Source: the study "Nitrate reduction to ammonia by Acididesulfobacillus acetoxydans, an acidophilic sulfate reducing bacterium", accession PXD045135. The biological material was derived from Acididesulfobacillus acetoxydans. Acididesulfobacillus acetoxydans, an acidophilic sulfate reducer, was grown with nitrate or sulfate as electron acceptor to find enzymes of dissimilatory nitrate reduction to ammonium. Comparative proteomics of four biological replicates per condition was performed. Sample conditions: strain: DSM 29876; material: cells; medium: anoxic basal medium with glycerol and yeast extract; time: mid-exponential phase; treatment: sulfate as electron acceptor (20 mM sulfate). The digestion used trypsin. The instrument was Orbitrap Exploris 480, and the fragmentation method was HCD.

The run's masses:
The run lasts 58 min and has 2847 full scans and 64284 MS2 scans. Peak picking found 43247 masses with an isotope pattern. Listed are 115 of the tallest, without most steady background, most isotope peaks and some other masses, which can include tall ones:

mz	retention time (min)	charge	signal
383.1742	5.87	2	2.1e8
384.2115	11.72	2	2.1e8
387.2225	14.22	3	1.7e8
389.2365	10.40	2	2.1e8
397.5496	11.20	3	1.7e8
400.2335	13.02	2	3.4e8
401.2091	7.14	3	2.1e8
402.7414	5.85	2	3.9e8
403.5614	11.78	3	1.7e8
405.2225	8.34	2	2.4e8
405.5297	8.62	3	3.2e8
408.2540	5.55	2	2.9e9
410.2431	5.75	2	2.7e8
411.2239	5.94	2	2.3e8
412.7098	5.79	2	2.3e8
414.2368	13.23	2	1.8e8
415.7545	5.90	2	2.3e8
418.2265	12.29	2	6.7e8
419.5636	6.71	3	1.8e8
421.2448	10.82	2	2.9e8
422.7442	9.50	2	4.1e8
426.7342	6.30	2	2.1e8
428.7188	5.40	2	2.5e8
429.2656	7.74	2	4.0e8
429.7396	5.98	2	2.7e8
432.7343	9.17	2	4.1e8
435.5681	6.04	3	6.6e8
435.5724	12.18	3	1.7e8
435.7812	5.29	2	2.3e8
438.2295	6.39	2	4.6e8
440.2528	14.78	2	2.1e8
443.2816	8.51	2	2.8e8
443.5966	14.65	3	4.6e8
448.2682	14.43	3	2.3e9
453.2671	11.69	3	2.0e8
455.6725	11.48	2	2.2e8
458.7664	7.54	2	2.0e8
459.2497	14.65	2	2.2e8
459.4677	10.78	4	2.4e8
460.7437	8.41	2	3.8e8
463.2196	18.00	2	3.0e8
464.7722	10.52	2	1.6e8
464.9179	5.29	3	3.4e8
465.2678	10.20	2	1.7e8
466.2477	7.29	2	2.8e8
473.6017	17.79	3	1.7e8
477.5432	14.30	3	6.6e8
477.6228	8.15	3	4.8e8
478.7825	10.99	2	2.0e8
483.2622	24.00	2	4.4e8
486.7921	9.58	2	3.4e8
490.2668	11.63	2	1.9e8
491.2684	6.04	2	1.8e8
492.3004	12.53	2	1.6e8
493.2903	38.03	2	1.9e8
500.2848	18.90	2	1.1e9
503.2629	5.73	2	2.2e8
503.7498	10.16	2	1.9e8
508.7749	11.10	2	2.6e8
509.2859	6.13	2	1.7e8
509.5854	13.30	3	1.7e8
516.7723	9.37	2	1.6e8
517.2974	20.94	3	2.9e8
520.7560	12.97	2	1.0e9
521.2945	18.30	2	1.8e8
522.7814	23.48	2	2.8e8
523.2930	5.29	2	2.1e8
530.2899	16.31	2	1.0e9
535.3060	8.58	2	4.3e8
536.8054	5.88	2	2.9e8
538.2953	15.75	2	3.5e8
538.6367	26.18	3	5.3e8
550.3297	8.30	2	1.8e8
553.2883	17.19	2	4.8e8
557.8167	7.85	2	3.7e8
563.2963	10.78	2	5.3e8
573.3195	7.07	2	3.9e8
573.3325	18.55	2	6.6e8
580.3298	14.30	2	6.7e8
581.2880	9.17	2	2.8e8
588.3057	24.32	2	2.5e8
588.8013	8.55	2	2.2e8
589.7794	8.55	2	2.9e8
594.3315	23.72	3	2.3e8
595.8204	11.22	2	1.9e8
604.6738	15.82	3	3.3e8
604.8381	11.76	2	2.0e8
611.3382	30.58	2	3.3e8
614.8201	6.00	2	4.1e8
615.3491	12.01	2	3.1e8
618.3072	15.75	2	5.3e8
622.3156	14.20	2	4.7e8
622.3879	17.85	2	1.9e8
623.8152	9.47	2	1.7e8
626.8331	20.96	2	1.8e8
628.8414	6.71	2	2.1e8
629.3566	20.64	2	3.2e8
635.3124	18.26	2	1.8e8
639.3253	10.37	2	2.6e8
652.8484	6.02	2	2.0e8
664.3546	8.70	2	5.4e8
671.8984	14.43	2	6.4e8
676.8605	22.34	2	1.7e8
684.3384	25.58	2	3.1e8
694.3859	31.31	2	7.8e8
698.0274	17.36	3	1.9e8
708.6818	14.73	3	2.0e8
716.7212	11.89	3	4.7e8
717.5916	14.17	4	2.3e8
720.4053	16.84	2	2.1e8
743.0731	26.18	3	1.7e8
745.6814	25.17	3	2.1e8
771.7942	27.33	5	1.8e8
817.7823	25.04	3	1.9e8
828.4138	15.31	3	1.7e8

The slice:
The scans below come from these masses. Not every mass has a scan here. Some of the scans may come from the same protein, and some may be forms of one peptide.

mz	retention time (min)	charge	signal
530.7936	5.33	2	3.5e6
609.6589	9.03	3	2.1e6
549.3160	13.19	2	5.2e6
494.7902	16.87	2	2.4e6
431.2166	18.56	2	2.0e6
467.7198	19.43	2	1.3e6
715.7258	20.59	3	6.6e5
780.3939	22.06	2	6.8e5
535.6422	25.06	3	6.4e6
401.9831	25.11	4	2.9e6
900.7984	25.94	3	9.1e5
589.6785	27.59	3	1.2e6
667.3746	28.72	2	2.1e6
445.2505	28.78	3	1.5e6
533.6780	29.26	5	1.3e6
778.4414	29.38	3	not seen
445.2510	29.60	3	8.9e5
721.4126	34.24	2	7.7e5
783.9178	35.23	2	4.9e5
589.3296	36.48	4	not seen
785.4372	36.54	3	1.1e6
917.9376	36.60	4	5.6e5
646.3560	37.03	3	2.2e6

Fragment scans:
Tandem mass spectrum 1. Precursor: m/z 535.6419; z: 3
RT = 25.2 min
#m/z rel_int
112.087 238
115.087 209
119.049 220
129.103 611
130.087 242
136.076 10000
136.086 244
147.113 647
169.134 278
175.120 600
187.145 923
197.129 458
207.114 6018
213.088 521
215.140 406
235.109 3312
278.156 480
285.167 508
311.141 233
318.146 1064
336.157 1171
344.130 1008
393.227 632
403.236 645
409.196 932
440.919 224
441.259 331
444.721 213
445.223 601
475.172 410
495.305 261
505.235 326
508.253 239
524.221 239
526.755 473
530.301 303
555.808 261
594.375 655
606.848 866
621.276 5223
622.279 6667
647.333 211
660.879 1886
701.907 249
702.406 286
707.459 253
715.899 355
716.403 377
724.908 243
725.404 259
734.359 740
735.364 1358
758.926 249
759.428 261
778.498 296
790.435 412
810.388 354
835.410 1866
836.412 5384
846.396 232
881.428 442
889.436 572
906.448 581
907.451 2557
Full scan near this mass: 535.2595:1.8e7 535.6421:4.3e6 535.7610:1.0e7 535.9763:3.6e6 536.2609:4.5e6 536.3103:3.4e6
Peptide: AGRPLVLAYRDFAR
How sure: 99%
Protein: Creatinase/Aminopeptidase P/Spt16, N-terminal (DEACI_0686, A0A8S0XV61)
Assigned peaks: 112.087 imm. R-NH3, 136.076 imm. Y, 175.120 y1, 285.167 b3, 393.227 y3, 440.919 y11+++, 495.305 b5, 508.253 y4, 555.808 y9++, 594.375 b6, 606.848 b11++, 647.333 y5-NH3, 660.879 y11++, 707.459 b7, 715.899 b13++, 716.403 b13++ 13C, 758.926 y13-NH3++, 759.428 y13-NH3++ 13C, 778.498 b8, 810.388 y6-NH3, 881.428 y7-NH3
Looks chimeric with: YATLPDMMK, 2+, precursor 535.26. Ions: 147.113 y1, 235.109 b2, 278.156 y2, 336.157 b3, 409.196 y3, 524.221 y4, 621.276 y5, 734.359 y6, 835.410 y7, 906.448 y8

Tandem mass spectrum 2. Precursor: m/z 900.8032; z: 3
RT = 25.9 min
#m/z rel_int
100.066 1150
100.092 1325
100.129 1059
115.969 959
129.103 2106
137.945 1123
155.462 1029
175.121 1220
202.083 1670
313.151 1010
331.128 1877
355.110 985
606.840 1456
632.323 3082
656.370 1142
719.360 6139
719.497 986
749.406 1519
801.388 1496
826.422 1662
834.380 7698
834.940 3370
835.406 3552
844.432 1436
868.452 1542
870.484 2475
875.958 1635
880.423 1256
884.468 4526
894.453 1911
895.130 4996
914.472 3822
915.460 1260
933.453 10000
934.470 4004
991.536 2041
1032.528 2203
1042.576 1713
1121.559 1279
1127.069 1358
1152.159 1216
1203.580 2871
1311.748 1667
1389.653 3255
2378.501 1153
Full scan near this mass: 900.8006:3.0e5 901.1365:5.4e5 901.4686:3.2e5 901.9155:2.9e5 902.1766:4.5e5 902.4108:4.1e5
Peptide: SNETVNRIKGLVGEGNVVDSPSAMAR
How sure: 99%
Protein: CO dehydrogenase flavoprotein-like, FAD-binding, subdomain 2 (DEACI_0106, A0A8S0VVH4)
Assigned peaks: 175.121 y1, 202.083 b2, 331.128 b3, 606.840 b11++, 632.323 y6, 656.370 b12++, 719.360 y7, 749.406 b14++, 801.388 b7, 826.422 b16-NH3++, 834.380 y8, 834.940 b16++, 875.958 b17-NH3++, 884.468 b17++, 895.130 precursor-NH3+++, 914.472 b8, 933.453 y9, 991.536 b19++, 1032.528 y10, 1042.576 b9, 1127.069 b22++, 1203.580 y12, 1311.748 b12, 1389.653 y14

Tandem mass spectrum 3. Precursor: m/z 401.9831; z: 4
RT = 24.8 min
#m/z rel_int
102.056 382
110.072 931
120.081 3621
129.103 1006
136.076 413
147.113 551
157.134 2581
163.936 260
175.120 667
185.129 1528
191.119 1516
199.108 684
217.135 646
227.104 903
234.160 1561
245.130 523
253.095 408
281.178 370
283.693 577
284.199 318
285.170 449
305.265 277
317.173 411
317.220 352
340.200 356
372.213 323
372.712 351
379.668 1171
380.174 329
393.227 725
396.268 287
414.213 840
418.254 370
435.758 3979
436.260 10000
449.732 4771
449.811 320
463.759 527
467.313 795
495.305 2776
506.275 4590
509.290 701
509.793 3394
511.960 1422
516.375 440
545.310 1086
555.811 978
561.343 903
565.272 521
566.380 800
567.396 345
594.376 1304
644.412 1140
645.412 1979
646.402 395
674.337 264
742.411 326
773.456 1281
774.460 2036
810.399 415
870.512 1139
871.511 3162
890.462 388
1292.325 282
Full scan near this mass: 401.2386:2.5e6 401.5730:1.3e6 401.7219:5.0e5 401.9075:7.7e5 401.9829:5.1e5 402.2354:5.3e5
The same neutral mass as scan 1, at another charge and at about the same time. The peaks in common include that scan's b3, b5, b6, y1, y3 and y9++.
Peptide: AGRPLVLAYRDFAR
How sure: 99%
Protein: Creatinase/Aminopeptidase P/Spt16, N-terminal (DEACI_0686, A0A8S0XV61)
Assigned peaks: 120.081 imm. F, 136.076 imm. Y, 175.120 y1, 284.199 int. VLA, 285.170 b3, 393.227 y3, 414.213 y6++, 449.732 y7++, 467.313 a5, 495.305 b5, 506.275 y8++, 511.960 y13+++, 555.811 y9++, 566.380 a6, 594.376 b6, 810.399 y6-NH3

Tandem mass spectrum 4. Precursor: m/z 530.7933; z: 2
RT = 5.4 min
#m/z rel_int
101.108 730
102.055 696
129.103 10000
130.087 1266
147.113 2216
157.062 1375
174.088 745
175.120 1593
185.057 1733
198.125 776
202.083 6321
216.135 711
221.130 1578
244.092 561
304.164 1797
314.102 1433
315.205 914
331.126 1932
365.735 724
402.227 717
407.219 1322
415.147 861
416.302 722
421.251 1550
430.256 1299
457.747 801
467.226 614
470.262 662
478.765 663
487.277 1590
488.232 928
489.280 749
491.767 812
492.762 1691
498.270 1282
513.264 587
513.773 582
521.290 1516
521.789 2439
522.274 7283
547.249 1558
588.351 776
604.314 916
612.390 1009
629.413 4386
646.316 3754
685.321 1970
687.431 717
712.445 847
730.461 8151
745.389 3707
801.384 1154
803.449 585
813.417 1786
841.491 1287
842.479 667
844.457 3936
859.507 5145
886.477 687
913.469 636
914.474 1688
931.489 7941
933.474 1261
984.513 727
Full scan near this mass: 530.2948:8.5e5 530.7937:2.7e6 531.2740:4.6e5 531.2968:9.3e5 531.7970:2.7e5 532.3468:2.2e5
Compared with scan 2, the neutral mass is about 1639.82 Da lighter. Recurring here: that scan's b2, b3, b7 and b8.
Peptide: SNETVNRIK
How sure: 99%
Protein: CO dehydrogenase flavoprotein-like, FAD-binding, subdomain 2 (DEACI_0106, A0A8S0VVH4)
Assigned peaks: 101.108 imm. K, 102.055 imm. E, 129.103 y1-H2O, 130.087 y1-NH3, 147.113 y1, 174.088 a2, 185.057 b2-NH3, 202.083 b2, 244.092 int. NE, 314.102 b3-NH3, 315.205 y5++, 331.126 b3, 365.735 y6++, 415.147 b4-NH3, 416.302 y3, 421.251 y7-H2O++, 430.256 y7++, 457.747 b8++, 478.765 y8-NH3++, 487.277 y8++, 521.789 precursor-H2O++, 522.274 precursor-NH3++, 612.390 y5-NH3, 629.413 y5, 712.445 y6-H2O, 730.461 y6, 801.384 b7, 841.491 y7-H2O, 842.479 y7-NH3, 859.507 y7, 886.477 a8, 914.474 b8

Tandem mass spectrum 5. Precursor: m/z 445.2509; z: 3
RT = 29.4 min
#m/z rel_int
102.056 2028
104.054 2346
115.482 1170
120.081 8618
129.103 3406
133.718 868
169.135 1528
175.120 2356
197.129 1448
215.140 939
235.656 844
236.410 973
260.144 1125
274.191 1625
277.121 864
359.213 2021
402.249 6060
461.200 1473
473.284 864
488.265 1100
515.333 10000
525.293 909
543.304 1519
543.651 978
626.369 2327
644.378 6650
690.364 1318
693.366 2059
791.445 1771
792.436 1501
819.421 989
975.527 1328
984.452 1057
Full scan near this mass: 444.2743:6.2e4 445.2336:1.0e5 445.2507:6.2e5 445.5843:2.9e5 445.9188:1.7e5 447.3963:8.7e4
Peptide: MKVPSFELQVR
How sure: 99%
Protein: Creatinase/Aminopeptidase P/Spt16, N-terminal (DEACI_0686, A0A8S0XV61)
Assigned peaks: 102.056 imm. E, 104.054 imm. M, 120.081 imm. F, 169.135 int. VP-CO, 175.120 y1, 197.129 int. VP, 260.144 b2, 274.191 y2, 277.121 int. FE, 359.213 b3, 402.249 y3, 488.265 y8++, 515.333 y4, 525.293 b5-H2O, 543.304 b5, 626.369 y5-H2O, 644.378 y5, 690.364 b6, 791.445 y6, 819.421 b7, 975.527 y8

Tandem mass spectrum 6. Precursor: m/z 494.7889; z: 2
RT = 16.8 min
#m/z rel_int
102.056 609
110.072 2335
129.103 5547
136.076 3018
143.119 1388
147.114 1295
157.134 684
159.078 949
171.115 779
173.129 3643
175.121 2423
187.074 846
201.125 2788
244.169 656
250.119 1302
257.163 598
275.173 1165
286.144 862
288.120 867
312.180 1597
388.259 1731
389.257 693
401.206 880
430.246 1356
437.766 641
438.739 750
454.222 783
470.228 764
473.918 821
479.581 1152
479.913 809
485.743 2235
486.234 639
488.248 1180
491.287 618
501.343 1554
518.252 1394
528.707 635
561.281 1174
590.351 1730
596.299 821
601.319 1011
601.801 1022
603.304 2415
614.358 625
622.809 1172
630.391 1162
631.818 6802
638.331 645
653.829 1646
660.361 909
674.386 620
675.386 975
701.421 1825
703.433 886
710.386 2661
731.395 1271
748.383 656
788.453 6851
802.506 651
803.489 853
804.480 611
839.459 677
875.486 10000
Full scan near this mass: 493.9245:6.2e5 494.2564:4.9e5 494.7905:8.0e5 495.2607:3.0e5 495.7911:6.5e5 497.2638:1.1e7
Peptide: ISSAELLQK
How sure: 99%
Protein: Sporulation protein YqfD (DEACI_1273, A0A8S0Y4Z4)
Assigned peaks: 102.056 imm. E, 129.103 y1-H2O, 147.114 y1, 173.129 a2, 201.125 b2, 257.163 y2-H2O, 275.173 y2, 288.120 int. SAE, 388.259 y3, 401.206 int. SAEL, 470.228 b5-H2O, 501.343 y4, 601.319 b6, 630.391 y5, 701.421 y6, 788.453 y7, 875.486 y8

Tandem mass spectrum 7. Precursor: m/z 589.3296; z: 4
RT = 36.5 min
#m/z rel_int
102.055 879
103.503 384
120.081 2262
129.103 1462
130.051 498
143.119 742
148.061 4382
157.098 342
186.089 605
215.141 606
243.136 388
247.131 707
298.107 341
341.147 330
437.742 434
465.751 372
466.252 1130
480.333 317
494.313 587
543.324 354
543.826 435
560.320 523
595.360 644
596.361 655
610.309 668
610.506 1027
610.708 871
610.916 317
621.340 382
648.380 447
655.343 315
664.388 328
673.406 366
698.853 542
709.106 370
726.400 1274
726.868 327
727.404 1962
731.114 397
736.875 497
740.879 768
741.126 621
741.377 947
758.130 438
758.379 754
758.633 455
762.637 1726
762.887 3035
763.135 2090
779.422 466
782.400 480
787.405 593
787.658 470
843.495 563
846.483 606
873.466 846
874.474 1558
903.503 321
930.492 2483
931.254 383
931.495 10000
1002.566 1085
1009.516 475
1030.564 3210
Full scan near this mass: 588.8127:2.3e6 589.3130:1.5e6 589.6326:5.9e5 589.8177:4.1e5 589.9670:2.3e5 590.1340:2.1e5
Peptide: EILRPGMTELELEGLLEGKAR
How sure: 90%
Protein: Creatinase/Aminopeptidase P/Spt16, N-terminal (DEACI_0686, A0A8S0XV61)
Assigned peaks: 102.055 a1, 215.141 a2, 243.136 b2, 494.313 b4-H2O, 543.324 y10++, 543.826 y10++ 13C, 560.320 y5, 664.388 y12++, 673.406 y6, 727.404 b20+++, 873.466 y16++, 1009.516 b9-H2O
Looks chimeric with: RPIIDMFGVE, 2+, precursor 588.81. Ions: 148.061 y1, 247.131 y2, 480.333 b4, 595.360 b5, 726.400 b6, 930.492 b8

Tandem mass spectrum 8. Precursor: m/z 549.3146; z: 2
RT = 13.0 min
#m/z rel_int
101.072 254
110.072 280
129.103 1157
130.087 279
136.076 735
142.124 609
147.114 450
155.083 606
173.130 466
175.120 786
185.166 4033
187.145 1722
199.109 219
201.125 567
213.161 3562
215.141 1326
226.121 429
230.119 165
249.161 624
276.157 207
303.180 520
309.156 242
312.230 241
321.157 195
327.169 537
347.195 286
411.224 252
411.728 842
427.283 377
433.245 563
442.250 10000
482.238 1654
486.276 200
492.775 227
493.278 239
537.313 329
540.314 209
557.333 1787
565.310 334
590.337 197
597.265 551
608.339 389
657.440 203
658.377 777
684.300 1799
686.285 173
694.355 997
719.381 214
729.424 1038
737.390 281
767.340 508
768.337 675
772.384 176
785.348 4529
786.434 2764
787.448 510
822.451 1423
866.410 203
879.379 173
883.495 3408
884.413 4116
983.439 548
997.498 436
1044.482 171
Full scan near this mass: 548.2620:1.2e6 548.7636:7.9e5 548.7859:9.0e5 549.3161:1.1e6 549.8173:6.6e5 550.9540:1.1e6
Peptide: ITPGATPLAEK
How sure: 99%
Protein: Sporulation protein YqfD (DEACI_1273, A0A8S0Y4Z4)
Assigned peaks: 129.103 y1-H2O, 130.087 y1-NH3, 147.114 y1, 187.145 a2, 215.141 b2, 226.121 int. PGA, 276.157 y2, 327.169 int. TPGA, 347.195 y3, 411.224 int. PLAE, 433.245 y9-H2O++, 442.250 y9++, 492.775 y10++, 493.278 y10++ 13C, 540.314 precursor-H2O++, 557.333 y5, 658.377 y6, 729.424 y7, 786.434 y8, 883.495 y9
Looks chimeric with: VLVTSDGSYR, 2+, precursor 548.79. Ions: 175.120 y1, 213.161 b2, 312.230 b3, 482.238 y4, 597.265 y5, 684.300 y6, 785.348 y7, 884.413 y8, 997.498 y9

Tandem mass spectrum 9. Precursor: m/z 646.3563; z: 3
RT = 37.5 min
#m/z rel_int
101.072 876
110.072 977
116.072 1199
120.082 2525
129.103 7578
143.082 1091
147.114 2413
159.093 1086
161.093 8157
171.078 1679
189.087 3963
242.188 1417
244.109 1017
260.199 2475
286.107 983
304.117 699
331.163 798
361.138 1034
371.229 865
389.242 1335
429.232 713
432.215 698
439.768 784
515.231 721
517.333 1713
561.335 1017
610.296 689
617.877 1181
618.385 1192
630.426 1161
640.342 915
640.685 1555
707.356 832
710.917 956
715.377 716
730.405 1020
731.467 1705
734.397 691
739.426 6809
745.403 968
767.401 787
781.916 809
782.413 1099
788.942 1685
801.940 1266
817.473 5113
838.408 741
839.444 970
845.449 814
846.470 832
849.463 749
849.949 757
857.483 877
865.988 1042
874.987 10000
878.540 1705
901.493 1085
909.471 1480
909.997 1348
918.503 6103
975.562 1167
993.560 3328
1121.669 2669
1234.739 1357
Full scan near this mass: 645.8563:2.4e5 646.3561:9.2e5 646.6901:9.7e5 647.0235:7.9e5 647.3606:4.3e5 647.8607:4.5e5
Peptide: TSDGVGWLKDFTLKELK
How sure: 99%
Protein: Glycerophosphodiester phosphodiesterase domain protein (DEACI_1307, A0A8S0WML7)
Assigned peaks: 120.082 imm. F, 129.103 y1-H2O, 147.114 y1, 159.093 imm. W, 161.093 a2, 171.078 b2-H2O, 189.087 b2, 242.188 y2-H2O, 244.109 int. GW, 260.199 y2, 286.107 b3-H2O, 304.117 b3, 361.138 b4, 371.229 y3-H2O, 389.242 y3, 439.768 y7++, 517.333 y4, 561.335 y9++, 617.877 y10++, 618.385 y10++ 13C, 630.426 y5, 640.342 precursor-H2O+++, 640.685 precursor-NH3+++, 710.917 y11++, 731.467 y6, 739.426 y12++, 817.473 y14++, 839.444 b15++, 865.988 y15-H2O++, 874.987 y15++, 878.540 y7, 909.997 y16-NH3++, 918.503 y16++, 975.562 y8-H2O, 993.560 y8, 1121.669 y9, 1234.739 y10

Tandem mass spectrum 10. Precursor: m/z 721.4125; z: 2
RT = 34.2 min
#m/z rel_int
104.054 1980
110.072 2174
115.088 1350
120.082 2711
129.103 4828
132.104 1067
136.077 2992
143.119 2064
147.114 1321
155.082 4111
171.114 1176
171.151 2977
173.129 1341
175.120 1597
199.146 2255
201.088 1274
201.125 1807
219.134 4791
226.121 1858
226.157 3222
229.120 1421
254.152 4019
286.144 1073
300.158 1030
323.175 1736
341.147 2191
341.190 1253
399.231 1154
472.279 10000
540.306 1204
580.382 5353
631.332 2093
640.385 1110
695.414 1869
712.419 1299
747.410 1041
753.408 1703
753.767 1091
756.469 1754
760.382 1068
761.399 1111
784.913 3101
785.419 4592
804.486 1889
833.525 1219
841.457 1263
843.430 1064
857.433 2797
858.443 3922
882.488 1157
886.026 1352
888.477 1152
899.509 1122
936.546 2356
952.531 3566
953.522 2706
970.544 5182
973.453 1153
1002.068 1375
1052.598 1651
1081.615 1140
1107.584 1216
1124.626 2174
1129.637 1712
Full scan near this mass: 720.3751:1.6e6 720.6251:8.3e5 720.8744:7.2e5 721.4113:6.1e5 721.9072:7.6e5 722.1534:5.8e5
Peptide: QFDPKGILAPGVSL
How sure: 90%
Protein: CO dehydrogenase flavoprotein-like, FAD-binding, subdomain 2 (DEACI_0106, A0A8S0VVH4)
Assigned peaks: 120.082 imm. F, 132.104 y1, 201.125 y2-H2O, 219.134 y2, 226.121 int. APG, 254.152 int. PGV, 472.279 y5, 712.419 precursor-H2O++, 882.488 b8-NH3, 899.509 b8, 952.531 b9-H2O, 953.522 b9-NH3, 970.544 b9, 1107.584 b11-NH3, 1124.626 b11
Looks chimeric with: GLDIDKVTHVINFDIPQDPEGYVHR, 4+, precursor 720.12. Ions: 171.114 b2, 175.120 y1, 286.144 b3, 399.231 b4, 760.382 y6, 857.433 y7

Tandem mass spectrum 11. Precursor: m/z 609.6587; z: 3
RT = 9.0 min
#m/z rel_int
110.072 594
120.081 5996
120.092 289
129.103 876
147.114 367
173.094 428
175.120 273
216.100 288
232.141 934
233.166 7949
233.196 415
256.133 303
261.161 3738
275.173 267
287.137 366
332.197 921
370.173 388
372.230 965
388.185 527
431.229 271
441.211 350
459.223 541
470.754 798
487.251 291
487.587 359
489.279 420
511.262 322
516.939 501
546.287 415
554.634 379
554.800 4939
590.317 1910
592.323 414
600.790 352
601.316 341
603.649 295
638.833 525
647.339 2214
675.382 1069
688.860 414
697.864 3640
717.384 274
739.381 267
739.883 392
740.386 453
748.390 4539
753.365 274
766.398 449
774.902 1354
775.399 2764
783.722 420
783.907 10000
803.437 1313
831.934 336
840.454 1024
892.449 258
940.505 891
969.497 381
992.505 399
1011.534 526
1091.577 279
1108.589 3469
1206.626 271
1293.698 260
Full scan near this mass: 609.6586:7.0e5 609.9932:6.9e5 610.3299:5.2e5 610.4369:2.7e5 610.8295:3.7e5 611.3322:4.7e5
Peptide: FLATTNAPAHQSVKEGR
How sure: 99%
Protein: Arginine utilization regulatory protein RocR (DEACI_0843, A0A8S0WWD0)
Assigned peaks: 110.072 imm. H, 120.081 imm. F, 173.094 int. AT, 175.120 y1, 216.100 int. TN, 232.141 y2, 233.166 a2, 261.161 b2, 287.137 int. TNA, 332.197 b3, 388.185 int. ATTN, 470.754 y8++, 489.279 y4, 546.287 y10-NH3++, 554.800 y10++, 590.317 y11++, 603.649 precursor-H2O+++, 638.833 y12-NH3++, 647.339 y12++, 675.382 y6, 688.860 y13-H2O++, 697.864 y13++, 739.381 y14-H2O++, 739.883 y14-NH3++, 740.386 y14-NH3++ 13C, 748.390 y14++, 774.902 y15-H2O++, 775.399 y15-NH3++, 783.907 y15++, 803.437 y7, 831.934 y16-NH3++, 840.454 y16++, 940.505 y8, 1011.534 y9, 1091.577 y10-NH3, 1108.589 y10

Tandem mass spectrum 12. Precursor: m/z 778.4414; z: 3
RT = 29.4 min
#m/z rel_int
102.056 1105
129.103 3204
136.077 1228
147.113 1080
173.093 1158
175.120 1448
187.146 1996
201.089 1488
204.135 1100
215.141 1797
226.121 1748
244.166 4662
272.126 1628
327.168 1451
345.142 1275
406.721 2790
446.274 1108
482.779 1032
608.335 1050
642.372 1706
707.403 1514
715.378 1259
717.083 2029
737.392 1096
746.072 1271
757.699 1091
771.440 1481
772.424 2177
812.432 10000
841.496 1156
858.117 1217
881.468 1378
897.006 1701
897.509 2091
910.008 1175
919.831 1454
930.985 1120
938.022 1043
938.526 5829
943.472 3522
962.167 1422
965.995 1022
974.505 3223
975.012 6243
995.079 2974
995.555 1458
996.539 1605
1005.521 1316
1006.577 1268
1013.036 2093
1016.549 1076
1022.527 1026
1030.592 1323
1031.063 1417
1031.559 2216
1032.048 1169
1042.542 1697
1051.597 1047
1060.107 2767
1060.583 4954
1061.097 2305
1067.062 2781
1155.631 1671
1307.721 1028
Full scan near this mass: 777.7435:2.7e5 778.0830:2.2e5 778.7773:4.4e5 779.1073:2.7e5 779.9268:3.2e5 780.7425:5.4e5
Peptide: ITPGATPLAEKVLVMPGPDTAVR
How sure: 90%
Protein: Sporulation protein YqfD (DEACI_1273, A0A8S0Y4Z4)
Assigned peaks: 102.056 imm. E, 175.120 y1, 187.146 a2, 215.141 b2, 226.121 int. PGA, 327.168 int. TPGA, 406.721 y8++, 446.274 y4, 715.378 y7, 812.432 y8, 897.006 y17++, 897.509 y17++ 13C, 938.526 y18-H2O++, 943.472 y9, 1042.542 y10, 1155.631 y11

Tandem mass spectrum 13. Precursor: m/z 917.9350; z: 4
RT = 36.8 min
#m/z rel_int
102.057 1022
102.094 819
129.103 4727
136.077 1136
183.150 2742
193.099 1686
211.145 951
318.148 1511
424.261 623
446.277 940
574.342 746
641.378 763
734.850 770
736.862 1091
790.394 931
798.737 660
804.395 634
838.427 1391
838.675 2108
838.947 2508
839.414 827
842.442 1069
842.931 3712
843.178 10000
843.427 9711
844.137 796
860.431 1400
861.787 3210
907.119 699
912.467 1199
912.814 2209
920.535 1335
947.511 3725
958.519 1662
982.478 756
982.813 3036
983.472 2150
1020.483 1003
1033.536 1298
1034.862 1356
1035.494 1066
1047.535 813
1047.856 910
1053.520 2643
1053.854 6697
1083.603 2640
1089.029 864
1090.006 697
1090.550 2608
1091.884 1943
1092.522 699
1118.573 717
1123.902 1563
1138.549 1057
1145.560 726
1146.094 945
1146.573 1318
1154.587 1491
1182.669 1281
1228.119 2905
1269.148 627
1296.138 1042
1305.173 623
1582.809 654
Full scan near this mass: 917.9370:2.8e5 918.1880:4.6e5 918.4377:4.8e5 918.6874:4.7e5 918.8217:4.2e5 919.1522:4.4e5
Peptide: no confident match

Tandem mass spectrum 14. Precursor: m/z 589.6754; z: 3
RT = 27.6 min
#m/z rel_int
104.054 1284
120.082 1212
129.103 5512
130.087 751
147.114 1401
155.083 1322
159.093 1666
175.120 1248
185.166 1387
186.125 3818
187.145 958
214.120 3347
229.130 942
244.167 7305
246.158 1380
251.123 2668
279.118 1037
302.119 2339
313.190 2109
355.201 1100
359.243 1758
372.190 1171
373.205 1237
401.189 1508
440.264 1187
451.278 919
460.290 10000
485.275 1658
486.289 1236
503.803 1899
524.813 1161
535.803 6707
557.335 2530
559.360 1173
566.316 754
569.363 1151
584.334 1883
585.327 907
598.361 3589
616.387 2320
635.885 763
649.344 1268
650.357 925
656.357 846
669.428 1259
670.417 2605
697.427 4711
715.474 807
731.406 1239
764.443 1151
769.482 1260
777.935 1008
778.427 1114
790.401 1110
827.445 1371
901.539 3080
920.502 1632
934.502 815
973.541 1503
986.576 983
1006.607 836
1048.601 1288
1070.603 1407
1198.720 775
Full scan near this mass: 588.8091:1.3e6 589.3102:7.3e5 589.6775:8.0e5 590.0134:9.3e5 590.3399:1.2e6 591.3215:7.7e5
Peptide: GAKDILVPGM[+15.9949]VIAIEPK
How sure: 99%
Protein: Creatinase/Aminopeptidase P/Spt16, N-terminal (DEACI_0686, A0A8S0XV61)
Assigned peaks: 104.054 imm. M, 129.103 y1-H2O, 130.087 y1-NH3, 147.114 y1, 244.167 y2, 302.119 int. PGM[+15.9949], 355.201 y3-H2O, 372.190 b4, 373.205 y3, 401.189 int. VPGM[+15.9949], 485.275 b5, 486.289 y4, 503.803 y10-CH4SO++, 535.803 y10++, 557.335 y5, 585.327 y11++, 598.361 b6, 669.428 a7, 670.417 y6, 697.427 b7, 769.482 y7, 973.541 y9, 1070.603 y10
Looks chimeric with: NVVLDKKFGSPLITNDGVTIAR, 4+, precursor 590.09. Ions: 175.120 y1, 214.120 b2, 246.158 y2, 313.190 b3, 359.243 y3, 460.290 y4, 559.360 y5, 731.406 y7

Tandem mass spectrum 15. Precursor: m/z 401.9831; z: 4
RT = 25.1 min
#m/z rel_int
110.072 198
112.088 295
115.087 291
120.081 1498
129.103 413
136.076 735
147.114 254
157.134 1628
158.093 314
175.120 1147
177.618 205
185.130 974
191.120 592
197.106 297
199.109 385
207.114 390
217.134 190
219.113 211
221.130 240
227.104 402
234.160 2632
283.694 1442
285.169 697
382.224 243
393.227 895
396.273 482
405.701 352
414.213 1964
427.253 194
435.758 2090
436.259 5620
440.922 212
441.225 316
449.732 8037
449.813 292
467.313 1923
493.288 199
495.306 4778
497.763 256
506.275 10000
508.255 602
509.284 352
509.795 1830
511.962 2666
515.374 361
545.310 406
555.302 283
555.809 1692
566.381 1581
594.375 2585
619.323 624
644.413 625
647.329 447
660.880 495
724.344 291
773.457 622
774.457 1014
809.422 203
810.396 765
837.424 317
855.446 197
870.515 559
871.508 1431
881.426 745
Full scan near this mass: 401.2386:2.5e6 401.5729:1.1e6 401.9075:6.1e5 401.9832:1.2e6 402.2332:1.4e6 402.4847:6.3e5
The same precursor as scan 3 and at about the same time. The peaks in common include scan 3's b6, y1, y3, y6++, y7++, y8++, y9++ and y13+++.
Peptide: AGRPLVLAYRDFAR
How sure: 99%
Protein: Creatinase/Aminopeptidase P/Spt16, N-terminal (DEACI_0686, A0A8S0XV61)
Assigned peaks: 112.088 imm. R-NH3, 120.081 imm. F, 136.076 imm. Y, 157.134 int. LA-CO, 158.093 y1-NH3, 175.120 y1, 185.130 int. LA, 191.120 int. FA-CO, 219.113 int. FA, 285.169 b3, 382.224 b4, 393.227 y3, 405.701 y6-NH3++, 414.213 y6++, 440.922 y11+++, 449.732 y7++, 467.313 a5, 495.306 b5, 497.763 y8-NH3++, 506.275 y8++, 508.255 y4, 511.962 y13+++, 555.809 y9++, 566.381 a6, 594.375 b6, 647.329 y5-NH3, 660.880 y11++, 810.396 y6-NH3, 881.426 y7-NH3

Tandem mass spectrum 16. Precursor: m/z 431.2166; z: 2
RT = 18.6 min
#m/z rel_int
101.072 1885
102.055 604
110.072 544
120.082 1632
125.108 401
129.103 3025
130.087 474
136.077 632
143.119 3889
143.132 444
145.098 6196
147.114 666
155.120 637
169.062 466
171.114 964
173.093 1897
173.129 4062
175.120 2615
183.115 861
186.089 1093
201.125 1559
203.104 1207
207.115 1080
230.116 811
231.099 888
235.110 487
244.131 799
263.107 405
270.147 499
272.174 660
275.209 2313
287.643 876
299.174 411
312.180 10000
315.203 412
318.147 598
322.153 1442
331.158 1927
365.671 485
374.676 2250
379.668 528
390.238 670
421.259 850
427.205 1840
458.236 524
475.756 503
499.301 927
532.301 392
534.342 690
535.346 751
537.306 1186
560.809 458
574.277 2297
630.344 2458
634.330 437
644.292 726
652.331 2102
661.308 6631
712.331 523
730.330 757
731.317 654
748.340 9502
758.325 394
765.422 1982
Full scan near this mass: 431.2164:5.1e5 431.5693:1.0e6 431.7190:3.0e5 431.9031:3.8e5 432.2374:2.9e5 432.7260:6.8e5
Peptide: LSSFDHR
How sure: 99%
Protein: Glycerophosphodiester phosphodiesterase domain protein (DEACI_1307, A0A8S0WML7)
Assigned peaks: 110.072 imm. H, 120.082 imm. F, 173.129 a2, 175.120 y1, 183.115 b2-H2O, 201.125 b2, 207.115 int. SF-CO, 235.110 int. SF, 263.107 int. FD, 270.147 b3-H2O, 287.643 y4++, 312.180 y2, 322.153 y5-H2O++, 331.158 y5++, 365.671 y6-H2O++, 374.676 y6++, 427.205 y3, 574.277 y4, 661.308 y5, 730.330 y6-H2O, 731.317 y6-NH3, 748.340 y6

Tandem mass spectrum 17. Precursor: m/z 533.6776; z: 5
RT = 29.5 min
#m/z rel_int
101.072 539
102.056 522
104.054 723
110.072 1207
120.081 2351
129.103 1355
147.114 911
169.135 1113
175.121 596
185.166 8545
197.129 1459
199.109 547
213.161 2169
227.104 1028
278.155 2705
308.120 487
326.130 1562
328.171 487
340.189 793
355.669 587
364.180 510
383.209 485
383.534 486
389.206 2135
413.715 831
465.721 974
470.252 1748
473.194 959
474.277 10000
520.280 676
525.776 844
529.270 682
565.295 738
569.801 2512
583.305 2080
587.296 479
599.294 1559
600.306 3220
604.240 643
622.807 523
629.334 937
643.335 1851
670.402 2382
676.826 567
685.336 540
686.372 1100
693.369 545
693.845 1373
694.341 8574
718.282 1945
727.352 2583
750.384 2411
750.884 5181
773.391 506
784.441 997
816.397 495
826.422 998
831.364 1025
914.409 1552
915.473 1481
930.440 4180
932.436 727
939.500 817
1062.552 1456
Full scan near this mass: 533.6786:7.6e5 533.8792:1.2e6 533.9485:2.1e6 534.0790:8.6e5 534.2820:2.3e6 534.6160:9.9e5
Peptide: IGAGHLHPHFAFVDPELVQESHAR
How sure: 90%
Protein: Glycerophosphodiester phosphodiesterase domain protein (DEACI_1307, A0A8S0WML7)
Assigned peaks: 101.072 imm. Q, 102.056 imm. E, 110.072 imm. H, 120.081 imm. F, 175.121 y1, 340.189 int. PEL, 355.669 y6-NH3++, 364.180 y6++, 383.209 b8-H2O++, 389.206 y10+++, 413.715 y7++, 470.252 y4, 525.776 y9-H2O++, 569.801 b11++, 583.305 y10++, 599.294 y5, 643.335 b12++, 686.372 b7, 727.352 y6, 750.384 b14++, 826.422 y7, 939.500 y8
Looks chimeric with: VIGMHFMNPVPVMK, 3+, precursor 533.95. Ions: 147.114 y1, 213.161 b2, 278.155 y2, 474.277 y4, 670.402 y6, 784.441 y7, 816.397 b7, 930.440 b8, 1062.552 y9

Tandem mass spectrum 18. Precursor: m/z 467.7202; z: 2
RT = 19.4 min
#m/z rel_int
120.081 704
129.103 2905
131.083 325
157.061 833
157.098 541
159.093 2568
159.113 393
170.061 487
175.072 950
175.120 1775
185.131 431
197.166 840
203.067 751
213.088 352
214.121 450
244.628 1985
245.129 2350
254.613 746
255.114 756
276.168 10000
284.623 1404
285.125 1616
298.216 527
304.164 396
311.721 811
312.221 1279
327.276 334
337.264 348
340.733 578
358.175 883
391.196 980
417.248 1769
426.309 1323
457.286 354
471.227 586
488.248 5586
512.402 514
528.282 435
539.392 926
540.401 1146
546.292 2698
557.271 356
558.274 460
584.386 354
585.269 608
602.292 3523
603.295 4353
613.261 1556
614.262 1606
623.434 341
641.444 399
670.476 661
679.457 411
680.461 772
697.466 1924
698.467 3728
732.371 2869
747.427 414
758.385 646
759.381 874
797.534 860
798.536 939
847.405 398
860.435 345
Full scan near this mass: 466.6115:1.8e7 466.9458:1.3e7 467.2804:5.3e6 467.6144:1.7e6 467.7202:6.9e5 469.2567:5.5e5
Peptide: SDWELER
How sure: 99%
Protein: Creatinase/Aminopeptidase P/Spt16, N-terminal (DEACI_0686, A0A8S0XV61)
Assigned peaks: 159.093 imm. W, 175.072 a2, 175.120 y1, 203.067 b2, 304.164 y2, 358.175 y5-NH3++, 417.248 y3, 528.282 y4-H2O, 546.292 y4, 613.261 b5-H2O, 732.371 y5, 847.405 y6
Looks chimeric with: KILALTGVNPDTR, 3+, precursor 466.61. Ions: 276.168 y2, 391.196 y3, 426.309 b4, 488.248 y4, 539.392 b5, 602.292 y5, 697.466 b7, 758.385 y7

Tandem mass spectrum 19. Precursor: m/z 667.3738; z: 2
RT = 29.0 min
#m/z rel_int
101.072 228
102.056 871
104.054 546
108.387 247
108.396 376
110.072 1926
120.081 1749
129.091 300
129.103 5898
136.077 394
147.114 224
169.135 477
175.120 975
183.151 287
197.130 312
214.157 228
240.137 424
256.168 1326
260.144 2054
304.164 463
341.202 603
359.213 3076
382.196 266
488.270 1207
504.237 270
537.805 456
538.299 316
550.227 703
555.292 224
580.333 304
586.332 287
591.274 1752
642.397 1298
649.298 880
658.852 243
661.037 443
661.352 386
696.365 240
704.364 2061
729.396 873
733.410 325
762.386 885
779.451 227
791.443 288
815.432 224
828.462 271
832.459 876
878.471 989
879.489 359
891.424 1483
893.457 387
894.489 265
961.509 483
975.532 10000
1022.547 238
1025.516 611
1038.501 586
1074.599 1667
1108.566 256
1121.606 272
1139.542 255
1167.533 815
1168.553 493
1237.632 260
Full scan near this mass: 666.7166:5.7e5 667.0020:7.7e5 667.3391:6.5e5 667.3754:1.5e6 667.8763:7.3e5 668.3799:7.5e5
The same neutral mass as scan 5, at another charge and at about the same time. Shared peaks include scan 5's b2, b3, y1, y6, y8 and y8++.
Peptide: MKVPSFELQVR
How sure: 99%
Protein: Creatinase/Aminopeptidase P/Spt16, N-terminal (DEACI_0686, A0A8S0XV61)
Assigned peaks: 101.072 imm. Q, 102.056 imm. E, 104.054 imm. M, 120.081 imm. F, 169.135 int. VP-CO, 175.120 y1, 197.130 int. VP, 260.144 b2, 341.202 b3-H2O, 359.213 b3, 488.270 y8++, 537.805 y9++, 658.852 precursor-NH3++, 791.443 y6, 878.471 y7, 975.532 y8, 1074.599 y9
Looks chimeric with: RYDDVLEFEKLSAEER, 3+, precursor 667.00. Ions: 304.164 y2, 550.227 b4, 591.274 y5, 649.298 b5, 704.364 y6, 762.386 b6, 832.459 y7, 891.424 b7, 1038.501 b8, 1108.566 y9, 1167.533 b9

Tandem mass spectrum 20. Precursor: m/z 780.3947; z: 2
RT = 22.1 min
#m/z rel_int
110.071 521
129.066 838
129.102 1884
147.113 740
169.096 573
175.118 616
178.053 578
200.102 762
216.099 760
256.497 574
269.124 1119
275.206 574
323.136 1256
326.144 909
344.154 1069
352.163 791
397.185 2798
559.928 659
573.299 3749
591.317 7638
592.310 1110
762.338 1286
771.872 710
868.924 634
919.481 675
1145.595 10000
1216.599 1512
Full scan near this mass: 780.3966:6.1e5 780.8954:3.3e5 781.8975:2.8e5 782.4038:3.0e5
Peptide: GAAGSAPENTLPAFEK
How sure: 90%
Protein: Glycerophosphodiester phosphodiesterase domain protein (DEACI_1307, A0A8S0WML7)
Assigned peaks: 129.066 b2, 129.102 y1-H2O, 147.113 y1, 169.096 int. AP, 200.102 b3, 216.099 int. NT, 326.144 b5-H2O, 344.154 b5, 397.185 b6-H2O, 573.299 y10++, 591.317 y5, 771.872 precursor-NH3++, 919.481 y8, 1145.595 y10, 1216.599 y11

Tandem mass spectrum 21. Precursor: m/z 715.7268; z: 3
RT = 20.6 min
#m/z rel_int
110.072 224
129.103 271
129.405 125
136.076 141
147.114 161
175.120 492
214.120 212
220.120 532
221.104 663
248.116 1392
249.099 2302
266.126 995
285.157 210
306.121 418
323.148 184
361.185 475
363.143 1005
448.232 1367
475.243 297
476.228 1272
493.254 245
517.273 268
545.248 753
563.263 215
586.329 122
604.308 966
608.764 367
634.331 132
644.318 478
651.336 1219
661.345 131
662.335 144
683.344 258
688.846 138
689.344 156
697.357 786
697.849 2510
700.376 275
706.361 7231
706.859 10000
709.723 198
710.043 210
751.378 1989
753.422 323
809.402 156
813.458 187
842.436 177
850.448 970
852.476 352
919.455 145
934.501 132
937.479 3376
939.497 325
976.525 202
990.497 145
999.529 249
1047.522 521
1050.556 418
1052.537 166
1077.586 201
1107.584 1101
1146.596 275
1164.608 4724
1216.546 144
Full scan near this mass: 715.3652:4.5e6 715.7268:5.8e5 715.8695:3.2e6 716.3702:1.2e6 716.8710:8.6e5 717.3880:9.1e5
Peptide: TREPVLGVSQTYLNPRGEK picked at isotope +1
How sure: 90%
Protein: Arginine utilization regulatory protein RocR (DEACI_0843, A0A8S0WWD0)
Assigned peaks: 129.103 y1-H2O, 136.076 imm. Y, 147.114 y1, 285.157 y5-NH3++, 586.329 y5, 683.344 y6-NH3, 700.376 y6, 709.723 precursor-NH3+++, 753.422 b7, 813.458 y7, 976.525 y8, 999.529 b18++, 1050.556 b10-NH3, 1077.586 y9

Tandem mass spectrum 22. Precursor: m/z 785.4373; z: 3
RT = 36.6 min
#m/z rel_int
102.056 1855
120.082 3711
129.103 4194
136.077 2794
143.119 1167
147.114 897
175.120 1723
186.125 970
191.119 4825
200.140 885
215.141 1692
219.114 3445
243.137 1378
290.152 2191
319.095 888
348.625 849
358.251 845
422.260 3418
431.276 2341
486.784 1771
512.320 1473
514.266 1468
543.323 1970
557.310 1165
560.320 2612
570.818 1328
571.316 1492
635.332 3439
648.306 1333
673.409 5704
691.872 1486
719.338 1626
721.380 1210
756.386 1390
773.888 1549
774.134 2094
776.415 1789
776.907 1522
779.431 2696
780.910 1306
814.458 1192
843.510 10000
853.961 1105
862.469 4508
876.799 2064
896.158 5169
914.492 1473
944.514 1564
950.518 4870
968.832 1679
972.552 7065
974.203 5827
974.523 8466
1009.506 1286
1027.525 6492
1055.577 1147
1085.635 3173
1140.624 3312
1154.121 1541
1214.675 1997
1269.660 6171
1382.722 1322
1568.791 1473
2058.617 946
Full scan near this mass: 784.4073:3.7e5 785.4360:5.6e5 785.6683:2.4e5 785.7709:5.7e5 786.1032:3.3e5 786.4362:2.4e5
Same neutral mass as scan 7, at another charge and at about the same time. The peaks in common include that scan's b2, y5, y6 and y10++.
Peptide: EILRPGMTELELEGLLEGKAR
How sure: 99%
Protein: Creatinase/Aminopeptidase P/Spt16, N-terminal (DEACI_0686, A0A8S0XV61)
Assigned peaks: 102.056 a1, 175.120 y1, 186.125 int. GK, 200.140 int. KA, 215.141 a2, 243.137 b2, 422.260 y8++, 431.276 y4, 486.784 y9++, 512.320 b4, 514.266 b9++, 543.323 y10++, 560.320 y5, 570.818 b10++, 571.316 b10++ 13C, 635.332 b11++, 673.409 y6, 691.872 b12++, 756.386 b13++, 779.431 y14++, 843.510 y8, 972.552 y9, 1009.506 b9-H2O, 1027.525 b9, 1085.635 y10, 1140.624 b10, 1214.675 y11, 1269.660 b11, 1382.722 b12, 1568.791 b14

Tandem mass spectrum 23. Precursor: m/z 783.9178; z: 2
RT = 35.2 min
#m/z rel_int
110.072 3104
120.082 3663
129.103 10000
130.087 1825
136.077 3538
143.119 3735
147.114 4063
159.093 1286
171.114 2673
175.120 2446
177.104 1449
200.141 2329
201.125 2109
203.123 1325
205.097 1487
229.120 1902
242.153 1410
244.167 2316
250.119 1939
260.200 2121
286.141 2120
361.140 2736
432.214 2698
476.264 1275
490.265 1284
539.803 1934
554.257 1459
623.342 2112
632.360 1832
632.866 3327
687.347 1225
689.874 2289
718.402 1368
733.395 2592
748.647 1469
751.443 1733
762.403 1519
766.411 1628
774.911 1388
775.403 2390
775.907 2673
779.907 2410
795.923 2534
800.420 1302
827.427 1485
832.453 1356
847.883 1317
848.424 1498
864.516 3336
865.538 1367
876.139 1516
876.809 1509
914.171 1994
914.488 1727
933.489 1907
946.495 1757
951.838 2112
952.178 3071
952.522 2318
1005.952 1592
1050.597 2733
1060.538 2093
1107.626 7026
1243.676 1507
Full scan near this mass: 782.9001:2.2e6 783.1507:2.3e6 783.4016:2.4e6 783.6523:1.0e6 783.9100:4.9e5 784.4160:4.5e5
Relative to scan 9, this peptide measures about 370.23 Da lighter. Recurring here: that scan's b4, y1 and y2. Moved by the same mass, divided by the ion's charge: scan 9's y8 to 623.342 (y5 here), y9 to 751.443 (y6 here), y10 to 864.516 (y7 here), y14++ to 632.360 (y11++ here), y15++ to 689.874 (y12++ here).
Peptide: TSDGVGWLKDFTLK
How sure: 99%
Protein: Glycerophosphodiester phosphodiesterase domain protein (DEACI_1307, A0A8S0WML7)
Assigned peaks: 120.082 imm. F, 129.103 y1-H2O, 130.087 y1-NH3, 147.114 y1, 159.093 imm. W, 260.200 y2, 361.140 b4, 623.342 y5, 632.360 y11++, 689.874 y12++, 733.395 y13++, 751.443 y6, 774.911 precursor-H2O++, 775.403 precursor-NH3++, 775.907 precursor-NH3++ 13C, 864.516 y7, 1050.597 y8, 1107.626 y9

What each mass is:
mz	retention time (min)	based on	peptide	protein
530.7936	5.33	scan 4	SNETVNRIK	CO dehydrogenase flavoprotein-like, FAD-binding, subdomain 2 (A0A8S0VVH4)
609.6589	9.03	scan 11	FLATTNAPAHQSVKEGR	Arginine utilization regulatory protein RocR (A0A8S0WWD0)
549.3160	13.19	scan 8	ITPGATPLAEK	Sporulation protein YqfD (A0A8S0Y4Z4)
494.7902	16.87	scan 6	ISSAELLQK	Sporulation protein YqfD (A0A8S0Y4Z4)
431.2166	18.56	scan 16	LSSFDHR	Glycerophosphodiester phosphodiesterase domain protein (A0A8S0WML7)
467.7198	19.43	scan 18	SDWELER	Creatinase/Aminopeptidase P/Spt16, N-terminal (A0A8S0XV61)
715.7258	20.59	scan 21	TREPVLGVSQTYLNPRGEK picked at isotope +1	Arginine utilization regulatory protein RocR (A0A8S0WWD0)
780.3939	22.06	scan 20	GAAGSAPENTLPAFEK	Glycerophosphodiester phosphodiesterase domain protein (A0A8S0WML7)
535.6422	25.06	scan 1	AGRPLVLAYRDFAR	Creatinase/Aminopeptidase P/Spt16, N-terminal (A0A8S0XV61)
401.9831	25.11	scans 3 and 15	AGRPLVLAYRDFAR	Creatinase/Aminopeptidase P/Spt16, N-terminal (A0A8S0XV61)
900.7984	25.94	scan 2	SNETVNRIKGLVGEGNVVDSPSAMAR	CO dehydrogenase flavoprotein-like, FAD-binding, subdomain 2 (A0A8S0VVH4)
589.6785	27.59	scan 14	GAKDILVPGM[+15.9949]VIAIEPK	Creatinase/Aminopeptidase P/Spt16, N-terminal (A0A8S0XV61)
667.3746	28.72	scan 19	MKVPSFELQVR	Creatinase/Aminopeptidase P/Spt16, N-terminal (A0A8S0XV61)
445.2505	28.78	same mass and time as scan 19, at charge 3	MKVPSFELQVR	Creatinase/Aminopeptidase P/Spt16, N-terminal (A0A8S0XV61)
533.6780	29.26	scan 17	IGAGHLHPHFAFVDPELVQESHAR	Glycerophosphodiester phosphodiesterase domain protein (A0A8S0WML7)
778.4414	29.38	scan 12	ITPGATPLAEKVLVMPGPDTAVR	Sporulation protein YqfD (A0A8S0Y4Z4)
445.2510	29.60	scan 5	MKVPSFELQVR	Creatinase/Aminopeptidase P/Spt16, N-terminal (A0A8S0XV61)
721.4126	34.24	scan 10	QFDPKGILAPGVSL	CO dehydrogenase flavoprotein-like, FAD-binding, subdomain 2 (A0A8S0VVH4)
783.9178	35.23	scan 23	TSDGVGWLKDFTLK	Glycerophosphodiester phosphodiesterase domain protein (A0A8S0WML7)
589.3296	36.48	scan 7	EILRPGMTELELEGLLEGKAR	Creatinase/Aminopeptidase P/Spt16, N-terminal (A0A8S0XV61)
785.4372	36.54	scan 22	EILRPGMTELELEGLLEGKAR	Creatinase/Aminopeptidase P/Spt16, N-terminal (A0A8S0XV61)
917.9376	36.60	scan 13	unknown	-
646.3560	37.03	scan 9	TSDGVGWLKDFTLKELK	Glycerophosphodiester phosphodiesterase domain protein (A0A8S0WML7)

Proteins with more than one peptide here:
- Scans 1, 3, 5, 7, 14, 15, 18, 19 and 22: 5 peptides of Creatinase/Aminopeptidase P/Spt16, N-terminal (DEACI_0686, A0A8S0XV61). These scans cover residues 1-11, 52-65, 137-143, 160-180 and 343-359 of its 411 residues.
- Scans 2, 4 and 10: 3 peptides of CO dehydrogenase flavoprotein-like, FAD-binding, subdomain 2 (DEACI_0106, A0A8S0VVH4). These scans cover residues 2-27 and 420-433 of its 433 residues.
- Scans 6, 8 and 12: 3 peptides of Sporulation protein YqfD (DEACI_1273, A0A8S0Y4Z4). These scans cover residues 119-127 and 354-376 of its 397 residues.
- Scans 9, 16, 17, 20 and 23: 5 peptides of Glycerophosphodiester phosphodiesterase domain protein (DEACI_1307, A0A8S0WML7). These scans cover residues 8-23, 55-71, 136-142 and 174-197 of its 251 residues.
- Scans 11 and 21: 2 peptides of Arginine utilization regulatory protein RocR (DEACI_0843, A0A8S0WWD0). These scans cover residues 85-103 and 299-315 of its 536 residues.